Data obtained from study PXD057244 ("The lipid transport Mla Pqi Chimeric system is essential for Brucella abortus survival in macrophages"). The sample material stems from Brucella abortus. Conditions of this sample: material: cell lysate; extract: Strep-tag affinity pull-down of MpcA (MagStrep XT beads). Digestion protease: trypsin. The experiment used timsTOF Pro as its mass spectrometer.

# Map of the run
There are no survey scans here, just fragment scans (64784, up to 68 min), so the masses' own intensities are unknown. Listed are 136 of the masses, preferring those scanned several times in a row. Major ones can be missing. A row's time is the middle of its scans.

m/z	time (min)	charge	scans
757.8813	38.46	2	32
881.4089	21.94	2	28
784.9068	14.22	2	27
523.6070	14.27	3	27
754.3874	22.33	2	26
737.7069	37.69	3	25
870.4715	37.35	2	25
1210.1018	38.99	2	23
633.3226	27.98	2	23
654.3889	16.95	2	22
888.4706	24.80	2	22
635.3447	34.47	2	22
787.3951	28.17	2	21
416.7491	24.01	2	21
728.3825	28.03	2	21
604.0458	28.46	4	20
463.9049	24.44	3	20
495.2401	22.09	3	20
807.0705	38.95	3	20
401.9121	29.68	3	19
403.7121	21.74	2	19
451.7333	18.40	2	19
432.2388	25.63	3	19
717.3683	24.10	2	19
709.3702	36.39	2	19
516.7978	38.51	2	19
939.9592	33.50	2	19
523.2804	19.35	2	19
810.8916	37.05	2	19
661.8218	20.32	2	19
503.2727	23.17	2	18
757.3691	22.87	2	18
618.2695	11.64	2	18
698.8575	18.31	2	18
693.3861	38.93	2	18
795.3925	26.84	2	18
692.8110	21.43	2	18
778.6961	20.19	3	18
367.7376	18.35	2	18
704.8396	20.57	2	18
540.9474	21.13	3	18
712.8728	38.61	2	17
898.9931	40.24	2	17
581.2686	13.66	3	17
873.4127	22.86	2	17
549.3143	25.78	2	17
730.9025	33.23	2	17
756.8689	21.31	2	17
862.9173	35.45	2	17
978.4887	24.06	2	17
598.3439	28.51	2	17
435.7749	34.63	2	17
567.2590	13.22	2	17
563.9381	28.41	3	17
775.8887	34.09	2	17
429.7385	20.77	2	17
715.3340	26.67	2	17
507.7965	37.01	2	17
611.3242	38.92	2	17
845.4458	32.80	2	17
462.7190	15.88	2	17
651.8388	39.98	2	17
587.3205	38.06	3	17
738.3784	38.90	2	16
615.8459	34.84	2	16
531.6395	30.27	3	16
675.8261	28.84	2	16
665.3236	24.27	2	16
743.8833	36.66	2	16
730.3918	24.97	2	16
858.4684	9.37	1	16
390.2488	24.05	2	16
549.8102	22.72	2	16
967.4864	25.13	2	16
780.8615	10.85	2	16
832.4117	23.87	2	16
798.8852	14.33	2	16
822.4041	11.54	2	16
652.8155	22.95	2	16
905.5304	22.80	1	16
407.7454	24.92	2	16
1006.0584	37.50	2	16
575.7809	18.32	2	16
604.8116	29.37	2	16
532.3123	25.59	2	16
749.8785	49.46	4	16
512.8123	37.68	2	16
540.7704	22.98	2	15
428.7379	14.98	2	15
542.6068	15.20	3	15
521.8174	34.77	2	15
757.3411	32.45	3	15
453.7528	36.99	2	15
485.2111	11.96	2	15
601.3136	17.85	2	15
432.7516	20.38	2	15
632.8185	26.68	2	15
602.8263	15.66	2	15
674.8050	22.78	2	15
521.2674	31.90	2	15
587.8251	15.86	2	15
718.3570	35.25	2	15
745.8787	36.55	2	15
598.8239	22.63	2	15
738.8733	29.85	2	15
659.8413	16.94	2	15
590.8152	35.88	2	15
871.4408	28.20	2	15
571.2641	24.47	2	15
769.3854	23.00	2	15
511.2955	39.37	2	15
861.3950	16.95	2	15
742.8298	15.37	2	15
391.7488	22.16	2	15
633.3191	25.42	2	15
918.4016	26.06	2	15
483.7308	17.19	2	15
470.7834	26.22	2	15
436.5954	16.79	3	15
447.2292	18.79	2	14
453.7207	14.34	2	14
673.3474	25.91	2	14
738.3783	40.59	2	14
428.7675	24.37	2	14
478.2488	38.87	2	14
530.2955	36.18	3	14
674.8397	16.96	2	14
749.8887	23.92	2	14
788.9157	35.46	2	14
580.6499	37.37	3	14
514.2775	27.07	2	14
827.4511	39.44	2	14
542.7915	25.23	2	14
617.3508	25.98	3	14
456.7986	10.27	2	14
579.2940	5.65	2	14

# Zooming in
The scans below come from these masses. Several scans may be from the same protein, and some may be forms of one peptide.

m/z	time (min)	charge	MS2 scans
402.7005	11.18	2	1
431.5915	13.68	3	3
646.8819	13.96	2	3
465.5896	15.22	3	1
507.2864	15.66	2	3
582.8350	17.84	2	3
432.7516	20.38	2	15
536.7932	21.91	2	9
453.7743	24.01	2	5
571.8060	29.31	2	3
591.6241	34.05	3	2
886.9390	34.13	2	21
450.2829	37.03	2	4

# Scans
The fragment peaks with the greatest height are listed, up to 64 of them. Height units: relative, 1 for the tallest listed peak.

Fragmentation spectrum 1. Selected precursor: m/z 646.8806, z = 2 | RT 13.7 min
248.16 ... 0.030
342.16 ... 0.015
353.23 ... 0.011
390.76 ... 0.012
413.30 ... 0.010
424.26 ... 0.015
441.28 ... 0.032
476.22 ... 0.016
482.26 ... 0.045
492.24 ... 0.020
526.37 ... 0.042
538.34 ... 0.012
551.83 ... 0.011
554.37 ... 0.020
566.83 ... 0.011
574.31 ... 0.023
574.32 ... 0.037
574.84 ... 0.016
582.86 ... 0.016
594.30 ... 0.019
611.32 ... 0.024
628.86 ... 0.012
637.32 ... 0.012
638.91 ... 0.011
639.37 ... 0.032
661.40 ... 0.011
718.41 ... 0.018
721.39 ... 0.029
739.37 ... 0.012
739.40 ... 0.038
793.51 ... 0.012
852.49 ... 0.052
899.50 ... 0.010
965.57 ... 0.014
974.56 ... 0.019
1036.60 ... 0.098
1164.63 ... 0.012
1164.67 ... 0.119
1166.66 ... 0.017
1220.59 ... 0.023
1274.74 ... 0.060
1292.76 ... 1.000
Rank 1: KQALIKEYATK (0.99)
What each peak is: y2 248.16, b4-NH3 424.26, b4 441.28, y4 482.26, a5 526.37, b5 554.37, y10-NH3++ 574.32, y6-H2O 721.39, y6 739.40, b7-H2O 793.51, y7 852.49, y8 965.57, b8 974.56, y9 1036.60, y10 1164.67, precursor 1292.76

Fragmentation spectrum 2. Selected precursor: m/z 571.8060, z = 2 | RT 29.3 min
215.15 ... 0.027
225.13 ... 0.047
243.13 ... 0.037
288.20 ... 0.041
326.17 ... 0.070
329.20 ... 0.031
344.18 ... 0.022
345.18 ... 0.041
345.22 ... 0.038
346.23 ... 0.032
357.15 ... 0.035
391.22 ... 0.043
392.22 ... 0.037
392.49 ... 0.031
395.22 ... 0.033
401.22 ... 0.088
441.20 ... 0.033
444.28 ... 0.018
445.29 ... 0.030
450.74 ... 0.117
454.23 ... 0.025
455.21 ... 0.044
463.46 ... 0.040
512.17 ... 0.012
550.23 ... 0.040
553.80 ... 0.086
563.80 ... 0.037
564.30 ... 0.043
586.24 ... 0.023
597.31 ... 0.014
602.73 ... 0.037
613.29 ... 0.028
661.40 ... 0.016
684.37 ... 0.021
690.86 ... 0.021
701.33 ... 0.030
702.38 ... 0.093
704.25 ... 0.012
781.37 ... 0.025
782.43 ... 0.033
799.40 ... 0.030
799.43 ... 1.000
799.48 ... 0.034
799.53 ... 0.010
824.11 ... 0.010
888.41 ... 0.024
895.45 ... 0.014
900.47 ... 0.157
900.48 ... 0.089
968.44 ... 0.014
Rank 1: EITPEEVGLR (0.99)
What each peak is: b2 243.13, y2 288.20, b3-H2O 326.17, b3 344.18, y3 345.22, y7-H2O++ 391.22, y4 444.28, y8++ 450.74, internal-PEEV 455.21, y6-H2O 684.37, y6 702.38, y7 799.43, y8 900.48

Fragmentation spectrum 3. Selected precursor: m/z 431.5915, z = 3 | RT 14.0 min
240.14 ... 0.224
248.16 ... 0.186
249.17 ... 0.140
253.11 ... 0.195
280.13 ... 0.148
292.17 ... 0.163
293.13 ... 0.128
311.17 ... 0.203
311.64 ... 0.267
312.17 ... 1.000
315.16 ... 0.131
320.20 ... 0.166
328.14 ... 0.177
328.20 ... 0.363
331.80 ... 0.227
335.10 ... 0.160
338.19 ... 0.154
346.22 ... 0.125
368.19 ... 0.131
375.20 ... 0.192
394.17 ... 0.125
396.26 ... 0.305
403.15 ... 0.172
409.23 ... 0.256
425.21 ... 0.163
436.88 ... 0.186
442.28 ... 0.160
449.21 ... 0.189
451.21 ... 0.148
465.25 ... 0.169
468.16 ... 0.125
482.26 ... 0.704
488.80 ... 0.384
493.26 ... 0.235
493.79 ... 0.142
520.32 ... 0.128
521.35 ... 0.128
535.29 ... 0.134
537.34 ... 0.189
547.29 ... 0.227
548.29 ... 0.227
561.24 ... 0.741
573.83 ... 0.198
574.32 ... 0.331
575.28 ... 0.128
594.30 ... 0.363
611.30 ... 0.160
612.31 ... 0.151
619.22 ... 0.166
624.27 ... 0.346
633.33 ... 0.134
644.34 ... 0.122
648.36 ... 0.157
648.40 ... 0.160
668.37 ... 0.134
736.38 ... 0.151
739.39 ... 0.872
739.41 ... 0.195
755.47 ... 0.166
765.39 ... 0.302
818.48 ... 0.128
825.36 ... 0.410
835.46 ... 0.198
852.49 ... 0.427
Same neutral mass as scan 1, at another charge and at about the same time. Recurring here: that scan's y2, y4 and y6.
Rank 1: KQALIKEYATK (0.99)
What each peak is: y2 248.16, b3-NH3 311.17, b3 328.20, y4 482.26, b5-NH3 537.34, b10++ 573.83, y10-NH3++ 574.32, y5 611.30, y6 739.39, y7-NH3 835.46

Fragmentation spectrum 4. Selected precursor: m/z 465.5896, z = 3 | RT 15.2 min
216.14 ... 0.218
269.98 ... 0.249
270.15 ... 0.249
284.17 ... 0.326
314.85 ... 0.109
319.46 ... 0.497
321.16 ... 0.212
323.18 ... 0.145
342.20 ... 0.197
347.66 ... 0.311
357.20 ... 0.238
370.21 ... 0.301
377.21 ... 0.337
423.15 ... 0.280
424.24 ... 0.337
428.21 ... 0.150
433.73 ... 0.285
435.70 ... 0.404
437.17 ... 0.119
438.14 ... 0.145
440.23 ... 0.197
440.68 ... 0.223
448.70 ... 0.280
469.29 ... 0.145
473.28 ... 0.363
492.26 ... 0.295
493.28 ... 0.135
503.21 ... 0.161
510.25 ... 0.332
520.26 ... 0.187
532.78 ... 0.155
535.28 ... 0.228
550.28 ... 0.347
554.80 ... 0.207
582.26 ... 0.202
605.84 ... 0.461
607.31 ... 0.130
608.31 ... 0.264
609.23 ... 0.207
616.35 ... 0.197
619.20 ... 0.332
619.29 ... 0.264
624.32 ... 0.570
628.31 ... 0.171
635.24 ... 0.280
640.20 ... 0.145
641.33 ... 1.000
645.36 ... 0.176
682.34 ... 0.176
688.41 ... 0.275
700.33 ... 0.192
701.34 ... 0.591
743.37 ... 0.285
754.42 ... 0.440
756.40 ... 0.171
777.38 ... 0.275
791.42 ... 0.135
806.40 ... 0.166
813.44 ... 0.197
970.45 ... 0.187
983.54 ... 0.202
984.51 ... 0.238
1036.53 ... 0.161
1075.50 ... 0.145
Rank 1: IANLTEHFKGHK (0.99)
What each peak is: y2 284.17, y3-H2O 323.18, y6++ 377.21, y4 469.29, y8++ 492.26, y5 616.35, b6-H2O 624.32, y11++ 641.33

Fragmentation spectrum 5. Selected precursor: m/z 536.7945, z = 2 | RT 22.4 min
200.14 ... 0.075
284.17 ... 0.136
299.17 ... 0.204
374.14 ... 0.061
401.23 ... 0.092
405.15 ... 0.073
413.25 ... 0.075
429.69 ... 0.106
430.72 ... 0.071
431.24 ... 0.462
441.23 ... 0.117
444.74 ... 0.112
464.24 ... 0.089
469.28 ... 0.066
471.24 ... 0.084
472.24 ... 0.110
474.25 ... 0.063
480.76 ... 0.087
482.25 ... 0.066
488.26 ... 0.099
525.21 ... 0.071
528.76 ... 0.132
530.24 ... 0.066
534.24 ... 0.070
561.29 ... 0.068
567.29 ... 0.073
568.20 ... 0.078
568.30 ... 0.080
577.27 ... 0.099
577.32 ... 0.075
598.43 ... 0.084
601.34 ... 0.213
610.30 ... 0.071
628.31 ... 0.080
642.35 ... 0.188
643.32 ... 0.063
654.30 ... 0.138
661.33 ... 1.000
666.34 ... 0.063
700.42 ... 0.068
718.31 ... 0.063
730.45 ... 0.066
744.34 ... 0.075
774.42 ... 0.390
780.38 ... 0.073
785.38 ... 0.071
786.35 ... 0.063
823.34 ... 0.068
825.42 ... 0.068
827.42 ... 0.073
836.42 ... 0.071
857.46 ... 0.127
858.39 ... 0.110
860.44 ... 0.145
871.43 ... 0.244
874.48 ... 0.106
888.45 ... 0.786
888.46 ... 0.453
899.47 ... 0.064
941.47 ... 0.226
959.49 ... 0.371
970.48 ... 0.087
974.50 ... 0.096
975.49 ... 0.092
Rank 1: IANLTEHFK (0.99)
What each peak is: b3 299.17, y3 431.24, y8-H2O++ 471.24, b6 642.35, y5-H2O 643.32, y5 661.33, y6 774.42, y7-NH3 871.43, y7 888.46, y8 959.49

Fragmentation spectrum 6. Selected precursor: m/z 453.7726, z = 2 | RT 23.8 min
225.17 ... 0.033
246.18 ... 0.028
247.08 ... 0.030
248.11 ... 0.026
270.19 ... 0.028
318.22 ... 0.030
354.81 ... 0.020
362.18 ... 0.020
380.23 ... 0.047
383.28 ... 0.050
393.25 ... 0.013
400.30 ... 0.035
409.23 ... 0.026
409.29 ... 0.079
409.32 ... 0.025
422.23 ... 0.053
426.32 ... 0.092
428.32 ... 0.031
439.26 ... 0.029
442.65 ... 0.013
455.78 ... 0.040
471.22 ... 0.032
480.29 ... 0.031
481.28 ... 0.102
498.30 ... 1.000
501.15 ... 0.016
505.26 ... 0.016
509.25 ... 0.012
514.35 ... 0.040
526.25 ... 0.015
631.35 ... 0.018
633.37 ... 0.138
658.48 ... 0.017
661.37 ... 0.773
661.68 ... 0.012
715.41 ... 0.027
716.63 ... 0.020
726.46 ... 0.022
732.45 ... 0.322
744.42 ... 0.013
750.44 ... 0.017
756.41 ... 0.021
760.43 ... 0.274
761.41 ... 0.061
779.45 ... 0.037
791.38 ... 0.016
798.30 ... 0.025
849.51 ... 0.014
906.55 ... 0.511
Rank 1: RLLDYVK (0.99)
What each peak is: y2 246.18, b2 270.19, b3 383.28, b4-H2O 480.29, b4-NH3 481.28, b4 498.30, internal-LLDY 505.26, a5 633.37, b5 661.37, a6 732.45, y6 750.44, b6 760.43, precursor 906.55

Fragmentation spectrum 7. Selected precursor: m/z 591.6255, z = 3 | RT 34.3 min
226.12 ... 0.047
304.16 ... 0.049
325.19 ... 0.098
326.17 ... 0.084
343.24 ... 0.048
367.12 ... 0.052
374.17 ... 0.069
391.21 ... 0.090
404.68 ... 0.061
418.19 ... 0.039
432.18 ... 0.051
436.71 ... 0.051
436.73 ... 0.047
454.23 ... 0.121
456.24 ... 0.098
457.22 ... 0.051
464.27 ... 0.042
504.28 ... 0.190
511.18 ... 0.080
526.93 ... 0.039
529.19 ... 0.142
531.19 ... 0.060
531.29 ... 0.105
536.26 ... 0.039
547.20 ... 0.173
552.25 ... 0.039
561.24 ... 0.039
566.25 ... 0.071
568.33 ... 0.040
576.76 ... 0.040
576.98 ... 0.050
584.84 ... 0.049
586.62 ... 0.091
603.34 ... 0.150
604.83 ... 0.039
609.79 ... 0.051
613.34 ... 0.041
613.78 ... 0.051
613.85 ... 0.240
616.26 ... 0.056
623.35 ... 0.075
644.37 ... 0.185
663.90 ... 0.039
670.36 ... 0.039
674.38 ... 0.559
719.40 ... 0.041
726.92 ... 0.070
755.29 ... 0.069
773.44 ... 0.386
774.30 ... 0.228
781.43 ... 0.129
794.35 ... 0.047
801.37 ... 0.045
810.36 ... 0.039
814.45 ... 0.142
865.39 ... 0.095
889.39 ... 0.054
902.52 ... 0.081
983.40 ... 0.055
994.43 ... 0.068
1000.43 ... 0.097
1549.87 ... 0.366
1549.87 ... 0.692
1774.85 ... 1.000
Rank 1: EGDTGSPEVQVAVLSER (0.90)
What each peak is: y2 304.16, y3-NH3 374.17, internal-PEVQ 454.23, y4 504.28, b6-H2O 529.19, b6 547.20, y5 603.34, y11-H2O++ 604.83, y11++ 613.85, y6 674.38, b8-H2O 755.29, y7 773.44, b10-NH3 983.40, b10 1000.43
Likely interfering peptide: RPDDFYAEHLLQDR (3+), giving y4 531.29, y5 644.37, y6 781.43, b6 794.35, b8 994.43

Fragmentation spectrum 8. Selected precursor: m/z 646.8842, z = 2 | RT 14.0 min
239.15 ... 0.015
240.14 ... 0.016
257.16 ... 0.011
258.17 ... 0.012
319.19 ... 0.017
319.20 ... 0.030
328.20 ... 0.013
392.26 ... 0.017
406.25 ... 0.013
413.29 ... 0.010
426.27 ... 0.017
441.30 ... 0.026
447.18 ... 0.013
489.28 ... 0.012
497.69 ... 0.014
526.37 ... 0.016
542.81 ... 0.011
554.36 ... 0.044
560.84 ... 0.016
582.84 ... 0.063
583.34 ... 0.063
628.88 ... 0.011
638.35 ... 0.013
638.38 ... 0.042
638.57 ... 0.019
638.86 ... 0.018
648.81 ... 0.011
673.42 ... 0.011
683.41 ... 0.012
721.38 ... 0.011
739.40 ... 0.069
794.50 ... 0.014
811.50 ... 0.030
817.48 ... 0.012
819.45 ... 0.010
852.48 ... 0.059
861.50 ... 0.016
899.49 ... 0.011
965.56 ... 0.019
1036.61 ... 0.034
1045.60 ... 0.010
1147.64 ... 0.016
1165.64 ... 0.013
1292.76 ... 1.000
The same precursor as scan 1 and at about the same time. Shared peaks include that scan's b5, y6, y7, y8 and y9.
Rank 1: KQALIKEYATK (0.98)
What each peak is: b2-H2O 239.15, y3 319.20, b3 328.20, internal-QALI 426.27, a5 526.37, b5 554.36, y10++ 582.84, y10++ isotope 583.34, precursor-NH3++ 638.38, y6-H2O 721.38, y6 739.40, b7 811.50, y7 852.48, y8 965.56, y9 1036.61, b9 1045.60, y10-NH3 1147.64, precursor 1292.76

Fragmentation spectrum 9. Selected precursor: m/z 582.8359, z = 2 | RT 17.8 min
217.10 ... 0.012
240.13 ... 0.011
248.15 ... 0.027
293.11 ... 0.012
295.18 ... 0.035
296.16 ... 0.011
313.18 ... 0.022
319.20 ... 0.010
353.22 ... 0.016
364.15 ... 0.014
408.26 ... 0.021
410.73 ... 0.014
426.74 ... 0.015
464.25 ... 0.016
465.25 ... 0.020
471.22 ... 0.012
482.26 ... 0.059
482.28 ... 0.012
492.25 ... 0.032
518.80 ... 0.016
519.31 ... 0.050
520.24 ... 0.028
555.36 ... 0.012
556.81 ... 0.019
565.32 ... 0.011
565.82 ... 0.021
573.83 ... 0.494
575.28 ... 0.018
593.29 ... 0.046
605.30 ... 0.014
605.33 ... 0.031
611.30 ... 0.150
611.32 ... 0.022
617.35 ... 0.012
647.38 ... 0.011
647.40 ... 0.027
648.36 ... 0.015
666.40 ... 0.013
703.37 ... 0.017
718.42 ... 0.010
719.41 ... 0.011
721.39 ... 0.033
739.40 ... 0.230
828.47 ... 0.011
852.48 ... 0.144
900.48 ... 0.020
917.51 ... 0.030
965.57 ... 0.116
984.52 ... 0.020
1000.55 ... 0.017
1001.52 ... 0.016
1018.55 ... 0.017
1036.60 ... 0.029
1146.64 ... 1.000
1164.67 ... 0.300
Compared with scan 1, this peptide measures about 128.09 Da lighter. Recurring here: that scan's y4, y6, y7, y8 and y9.
Rank 1: QALIKEYATK (0.99)
What each peak is: internal-EY 293.11, b3-H2O 295.18, b3-NH3 296.16, b3 313.18, y3 319.20, internal-EYA 364.15, b4-H2O 408.26, y7++ 426.74, y4-H2O 464.25, y4 482.26, internal-KEYA 492.25, y9++ 518.80, precursor-H2O++ 573.83, y5-H2O 593.29, y5 611.30, y6-H2O 721.39, y6 739.40, b7-H2O 828.47, y7 852.48, b8-NH3 900.48, b8 917.51, y8 965.57, b9-H2O 1000.55, b9-NH3 1001.52, b9 1018.55, y9 1036.60, precursor 1164.67

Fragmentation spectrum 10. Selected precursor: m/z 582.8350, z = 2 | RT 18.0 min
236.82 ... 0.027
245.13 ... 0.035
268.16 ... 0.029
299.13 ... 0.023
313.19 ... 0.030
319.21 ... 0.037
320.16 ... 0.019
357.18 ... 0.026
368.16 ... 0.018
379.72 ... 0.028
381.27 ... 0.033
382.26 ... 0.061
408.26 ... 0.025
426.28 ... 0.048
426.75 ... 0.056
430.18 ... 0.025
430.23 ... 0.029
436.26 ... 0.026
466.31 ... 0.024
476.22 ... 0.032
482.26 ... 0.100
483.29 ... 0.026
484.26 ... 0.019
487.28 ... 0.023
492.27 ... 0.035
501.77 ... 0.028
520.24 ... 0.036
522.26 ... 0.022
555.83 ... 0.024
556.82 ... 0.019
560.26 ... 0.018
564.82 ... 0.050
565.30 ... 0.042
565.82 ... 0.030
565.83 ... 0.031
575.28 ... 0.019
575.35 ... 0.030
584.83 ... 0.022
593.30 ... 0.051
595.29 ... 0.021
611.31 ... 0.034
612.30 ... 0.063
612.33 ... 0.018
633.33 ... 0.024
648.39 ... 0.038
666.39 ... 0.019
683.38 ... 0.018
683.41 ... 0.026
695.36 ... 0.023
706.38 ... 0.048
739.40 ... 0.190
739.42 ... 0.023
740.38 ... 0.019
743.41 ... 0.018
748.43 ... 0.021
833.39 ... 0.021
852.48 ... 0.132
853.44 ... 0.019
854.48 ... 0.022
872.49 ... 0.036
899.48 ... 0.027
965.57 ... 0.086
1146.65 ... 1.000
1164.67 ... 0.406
The same precursor as scan 9 and at about the same time. The peaks in common include that scan's b3, y4, y5, y6, y7, y7++ and y8.
Rank 1: QALIKEYATK (0.99)
What each peak is: b3 313.19, b4-H2O 408.26, b4 426.28, y7++ 426.75, y4 482.26, y8++ 483.29, y5-H2O 593.30, y5 611.31, b6-NH3 666.39, b6 683.41, y6 739.40, y7 852.48, b8-H2O 899.48, y8 965.57, precursor 1164.67

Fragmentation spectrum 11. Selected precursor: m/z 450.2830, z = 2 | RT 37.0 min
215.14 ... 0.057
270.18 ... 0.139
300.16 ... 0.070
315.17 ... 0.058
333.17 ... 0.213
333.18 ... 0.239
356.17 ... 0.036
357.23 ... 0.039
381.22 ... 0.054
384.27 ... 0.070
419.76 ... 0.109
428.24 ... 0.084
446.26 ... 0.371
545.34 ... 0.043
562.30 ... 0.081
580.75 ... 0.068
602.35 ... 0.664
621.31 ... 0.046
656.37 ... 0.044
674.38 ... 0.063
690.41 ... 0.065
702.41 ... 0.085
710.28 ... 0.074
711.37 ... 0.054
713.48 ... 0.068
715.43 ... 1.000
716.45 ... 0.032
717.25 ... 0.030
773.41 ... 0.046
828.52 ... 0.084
Rank 1: ALLGVLEGK (0.99)
What each peak is: internal-LGV 270.18, internal-LEG 300.16, y3-H2O 315.17, y3 333.18, y4-H2O 428.24, y4 446.26, y6 602.35, y7 715.43, y8 828.52

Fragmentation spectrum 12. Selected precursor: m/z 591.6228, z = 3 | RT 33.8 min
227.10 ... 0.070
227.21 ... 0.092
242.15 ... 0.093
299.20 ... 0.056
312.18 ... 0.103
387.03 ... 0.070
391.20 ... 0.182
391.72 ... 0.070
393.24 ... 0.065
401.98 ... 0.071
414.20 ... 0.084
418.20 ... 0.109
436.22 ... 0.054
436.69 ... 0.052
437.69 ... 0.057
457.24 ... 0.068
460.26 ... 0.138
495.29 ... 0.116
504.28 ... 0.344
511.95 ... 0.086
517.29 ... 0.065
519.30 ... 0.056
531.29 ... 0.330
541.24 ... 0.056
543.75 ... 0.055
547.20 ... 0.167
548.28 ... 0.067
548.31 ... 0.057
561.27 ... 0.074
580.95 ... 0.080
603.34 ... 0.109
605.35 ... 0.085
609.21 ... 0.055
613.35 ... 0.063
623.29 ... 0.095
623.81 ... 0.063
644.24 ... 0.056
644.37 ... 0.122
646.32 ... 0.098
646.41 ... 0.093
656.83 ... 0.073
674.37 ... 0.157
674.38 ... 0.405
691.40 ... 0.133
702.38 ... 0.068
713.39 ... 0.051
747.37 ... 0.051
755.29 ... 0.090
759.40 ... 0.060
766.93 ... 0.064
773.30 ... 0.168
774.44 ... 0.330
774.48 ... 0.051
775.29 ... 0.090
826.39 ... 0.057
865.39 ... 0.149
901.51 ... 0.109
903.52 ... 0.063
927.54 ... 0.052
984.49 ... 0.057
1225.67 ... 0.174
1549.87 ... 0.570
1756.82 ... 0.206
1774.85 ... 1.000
Same precursor as scan 7. The peaks in common include that scan's b6, y4, y5 and y6.
Rank 1: EGDTGSPEVQVAVLSER (0.90)
What each peak is: y3 391.20, y4 504.28, b6 547.20, y5 603.34, y6 674.38, b8-H2O 755.29, b8 773.30, y8 901.51
Likely interfering peptide: RPDDFYAEHLLQDR (3+), giving y3 418.20, y4 531.29, y5 644.37, b7 865.39

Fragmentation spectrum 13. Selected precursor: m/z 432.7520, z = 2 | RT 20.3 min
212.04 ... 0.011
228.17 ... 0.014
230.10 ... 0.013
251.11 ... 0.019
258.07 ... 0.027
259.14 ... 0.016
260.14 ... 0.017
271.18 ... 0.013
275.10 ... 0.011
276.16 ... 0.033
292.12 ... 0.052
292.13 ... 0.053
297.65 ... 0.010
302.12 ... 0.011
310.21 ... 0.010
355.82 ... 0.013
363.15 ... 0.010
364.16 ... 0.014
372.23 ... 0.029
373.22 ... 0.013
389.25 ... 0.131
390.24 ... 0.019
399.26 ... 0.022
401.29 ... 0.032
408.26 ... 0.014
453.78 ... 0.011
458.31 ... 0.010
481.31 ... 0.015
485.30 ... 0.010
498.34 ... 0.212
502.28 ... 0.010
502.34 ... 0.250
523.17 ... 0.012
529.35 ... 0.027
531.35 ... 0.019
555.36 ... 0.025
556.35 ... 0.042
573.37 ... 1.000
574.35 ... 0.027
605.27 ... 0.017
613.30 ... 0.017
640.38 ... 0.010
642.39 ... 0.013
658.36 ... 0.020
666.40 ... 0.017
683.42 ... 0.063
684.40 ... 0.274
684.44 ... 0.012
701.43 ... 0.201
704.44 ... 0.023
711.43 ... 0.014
Rank 1: YQALITR (0.99)
What each peak is: y2-NH3 259.14, y2 276.16, b2 292.13, y3-NH3 372.23, y3 389.25, internal-ALIT 399.26, y4 502.34, y5-H2O 555.36, y5-NH3 556.35, y5 573.37, y6-H2O 683.42, y6-NH3 684.40, y6 701.43

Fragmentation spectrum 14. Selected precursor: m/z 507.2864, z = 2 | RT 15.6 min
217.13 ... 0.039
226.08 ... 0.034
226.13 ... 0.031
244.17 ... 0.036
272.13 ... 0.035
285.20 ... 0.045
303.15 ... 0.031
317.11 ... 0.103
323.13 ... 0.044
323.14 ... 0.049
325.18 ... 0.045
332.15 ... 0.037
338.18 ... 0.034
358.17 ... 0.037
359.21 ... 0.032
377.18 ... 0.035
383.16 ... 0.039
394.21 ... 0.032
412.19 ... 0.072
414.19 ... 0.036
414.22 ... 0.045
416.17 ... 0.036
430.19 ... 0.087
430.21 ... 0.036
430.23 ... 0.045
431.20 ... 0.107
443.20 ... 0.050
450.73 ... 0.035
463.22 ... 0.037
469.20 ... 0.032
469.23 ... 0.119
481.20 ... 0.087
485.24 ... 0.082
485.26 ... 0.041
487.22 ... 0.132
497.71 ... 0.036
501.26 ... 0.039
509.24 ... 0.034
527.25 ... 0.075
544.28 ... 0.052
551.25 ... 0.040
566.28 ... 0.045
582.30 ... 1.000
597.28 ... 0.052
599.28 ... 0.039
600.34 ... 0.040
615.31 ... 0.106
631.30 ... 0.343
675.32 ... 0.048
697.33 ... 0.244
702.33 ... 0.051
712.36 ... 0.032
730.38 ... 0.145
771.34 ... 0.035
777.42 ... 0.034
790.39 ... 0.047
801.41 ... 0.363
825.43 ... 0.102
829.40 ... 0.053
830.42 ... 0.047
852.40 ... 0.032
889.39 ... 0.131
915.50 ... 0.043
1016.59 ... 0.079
Rank 1: VIAVSNDKPA (0.99)
What each peak is: y4 430.23, y5-NH3 527.25, y5 544.28, y6 631.30, y7-H2O 712.36, y7 730.38, y8 801.41
Likely interfering peptide: GEKDPFYR (2+), giving y2 338.18, b4 430.19, y4 582.30, y5 697.33, y6 825.43

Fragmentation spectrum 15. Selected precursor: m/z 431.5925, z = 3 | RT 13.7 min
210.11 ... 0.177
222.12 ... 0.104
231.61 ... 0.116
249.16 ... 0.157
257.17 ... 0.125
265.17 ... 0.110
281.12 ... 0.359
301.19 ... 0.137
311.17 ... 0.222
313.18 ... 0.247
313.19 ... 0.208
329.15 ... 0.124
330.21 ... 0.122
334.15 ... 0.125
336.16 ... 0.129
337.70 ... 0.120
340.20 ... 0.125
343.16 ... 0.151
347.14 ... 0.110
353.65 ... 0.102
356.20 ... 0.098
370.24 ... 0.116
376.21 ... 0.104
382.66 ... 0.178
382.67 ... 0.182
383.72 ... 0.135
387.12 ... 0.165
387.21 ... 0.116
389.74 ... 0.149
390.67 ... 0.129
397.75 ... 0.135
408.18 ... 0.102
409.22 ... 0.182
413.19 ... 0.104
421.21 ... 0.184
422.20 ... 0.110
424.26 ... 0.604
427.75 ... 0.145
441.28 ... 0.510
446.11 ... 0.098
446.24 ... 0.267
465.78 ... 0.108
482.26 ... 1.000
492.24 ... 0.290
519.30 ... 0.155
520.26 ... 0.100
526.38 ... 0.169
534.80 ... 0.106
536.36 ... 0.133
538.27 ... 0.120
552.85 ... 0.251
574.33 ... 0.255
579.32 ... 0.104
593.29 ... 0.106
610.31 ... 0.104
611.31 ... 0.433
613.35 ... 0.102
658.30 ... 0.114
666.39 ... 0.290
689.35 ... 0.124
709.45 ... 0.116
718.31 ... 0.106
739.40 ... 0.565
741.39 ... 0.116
The same precursor as scan 3 and at about the same time. The peaks in common include that scan's y4, y5 and y6.
Rank 1: KQALIKEYATK (0.99)
What each peak is: y3-H2O 301.19, b3-NH3 311.17, internal-QAL 313.19, internal-YAT 336.16, b7-NH3++ 397.75, internal-KEY 421.21, b4-NH3 424.26, b4 441.28, y4 482.26, b5-H2O 536.36, y10-NH3++ 574.33, y5-H2O 593.29, y5 611.31, y6 739.40

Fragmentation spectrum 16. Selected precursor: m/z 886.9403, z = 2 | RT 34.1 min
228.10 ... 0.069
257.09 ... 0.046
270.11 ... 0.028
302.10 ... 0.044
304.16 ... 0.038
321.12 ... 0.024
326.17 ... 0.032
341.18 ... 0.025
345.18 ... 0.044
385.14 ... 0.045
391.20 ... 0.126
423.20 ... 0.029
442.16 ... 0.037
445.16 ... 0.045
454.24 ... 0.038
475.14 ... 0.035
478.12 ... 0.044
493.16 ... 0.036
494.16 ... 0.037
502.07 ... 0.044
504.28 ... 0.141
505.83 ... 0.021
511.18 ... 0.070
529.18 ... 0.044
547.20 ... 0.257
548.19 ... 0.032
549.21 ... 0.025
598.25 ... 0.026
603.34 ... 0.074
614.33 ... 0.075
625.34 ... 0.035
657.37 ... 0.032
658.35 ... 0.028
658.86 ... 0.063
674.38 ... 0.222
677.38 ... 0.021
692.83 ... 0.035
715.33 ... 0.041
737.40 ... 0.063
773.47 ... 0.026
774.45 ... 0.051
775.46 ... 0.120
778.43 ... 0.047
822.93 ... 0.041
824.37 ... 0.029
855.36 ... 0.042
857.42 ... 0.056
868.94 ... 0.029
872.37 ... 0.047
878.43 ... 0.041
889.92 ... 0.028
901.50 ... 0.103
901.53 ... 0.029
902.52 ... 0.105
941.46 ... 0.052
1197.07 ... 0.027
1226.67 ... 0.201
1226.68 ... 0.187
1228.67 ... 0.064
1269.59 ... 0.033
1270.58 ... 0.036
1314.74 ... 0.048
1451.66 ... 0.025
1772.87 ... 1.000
Same neutral mass as scan 7, in a different charge state and at about the same time. The peaks in common include scan 7's b6, y2, y4, y5 and y6.
Rank 1: EGDTGSPEVQVAVLSER (0.99)
What each peak is: b3 302.10, y2 304.16, b4-H2O 385.14, y3 391.20, b5-H2O 442.16, y4 504.28, b6-H2O 529.18, b6 547.20, y5 603.34, y12++ 657.37, y6 674.38, b9 872.37, precursor-NH3++ 878.43, y8 901.50, y11 1226.67, b13 1269.59, precursor 1772.87

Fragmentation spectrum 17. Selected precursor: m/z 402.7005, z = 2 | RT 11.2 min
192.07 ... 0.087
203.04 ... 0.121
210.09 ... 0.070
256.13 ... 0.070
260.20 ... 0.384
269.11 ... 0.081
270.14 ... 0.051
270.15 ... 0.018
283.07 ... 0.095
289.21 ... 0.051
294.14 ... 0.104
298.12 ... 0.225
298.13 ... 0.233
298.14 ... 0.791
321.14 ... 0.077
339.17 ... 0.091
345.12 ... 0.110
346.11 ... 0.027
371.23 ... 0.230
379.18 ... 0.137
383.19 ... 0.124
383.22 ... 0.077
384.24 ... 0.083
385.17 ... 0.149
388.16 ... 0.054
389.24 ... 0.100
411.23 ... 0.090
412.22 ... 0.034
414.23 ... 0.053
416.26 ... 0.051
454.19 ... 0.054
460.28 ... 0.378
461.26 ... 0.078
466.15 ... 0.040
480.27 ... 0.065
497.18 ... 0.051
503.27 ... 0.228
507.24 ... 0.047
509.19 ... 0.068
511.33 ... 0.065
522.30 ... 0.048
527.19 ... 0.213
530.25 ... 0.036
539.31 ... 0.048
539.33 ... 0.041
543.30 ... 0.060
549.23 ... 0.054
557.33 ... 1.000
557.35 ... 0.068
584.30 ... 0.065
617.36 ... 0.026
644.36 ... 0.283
Rank 1: C[+57.0215]SPAELK (0.99)
What each peak is: internal-SPA 256.13, y2 260.20, internal-PAE 298.14, b3 345.12, y3-H2O 371.23, internal-SPAE 385.17, y3 389.24, internal-PAEL 411.23, y4 460.28, b5-H2O 527.19, y5 557.33, y6 644.36

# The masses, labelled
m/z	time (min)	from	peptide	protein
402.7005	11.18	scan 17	C[+57.0215]SPAELK	trpD
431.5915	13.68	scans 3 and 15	KQALIKEYATK	rpsO
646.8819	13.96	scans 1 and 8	KQALIKEYATK	rpsO
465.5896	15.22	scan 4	IANLTEHFKGHK	rpsO
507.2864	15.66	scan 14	VIAVSNDKPA	trpD
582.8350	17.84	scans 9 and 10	QALIKEYATK	rpsO
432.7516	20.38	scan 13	YQALITR	rpsO
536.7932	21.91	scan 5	IANLTEHFK	rpsO
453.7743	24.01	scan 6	RLLDYVK	rpsO
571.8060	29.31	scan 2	EITPEEVGLR	trpD
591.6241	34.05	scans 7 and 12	EGDTGSPEVQVAVLSER	rpsO
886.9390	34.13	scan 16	EGDTGSPEVQVAVLSER	rpsO
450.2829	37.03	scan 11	ALLGVLEGK	trpD

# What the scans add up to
- Scans 1, 3, 4, 5, 6, 7, 8, 9, 10, 12, 13, 15 and 16: 7 peptides of Small ribosomal subunit protein uS15 (rpsO, P0C0Z5). These scans cover residues 8-47, 65-71 and 78-84 of its 89 residues.
- Scans 2, 11, 14 and 17: 4 peptides of Anthranilate phosphoribosyltransferase (trpD, Q57CZ9). These scans cover residues 247-256, 258-264, 274-282 and 330-339 of its 339 residues.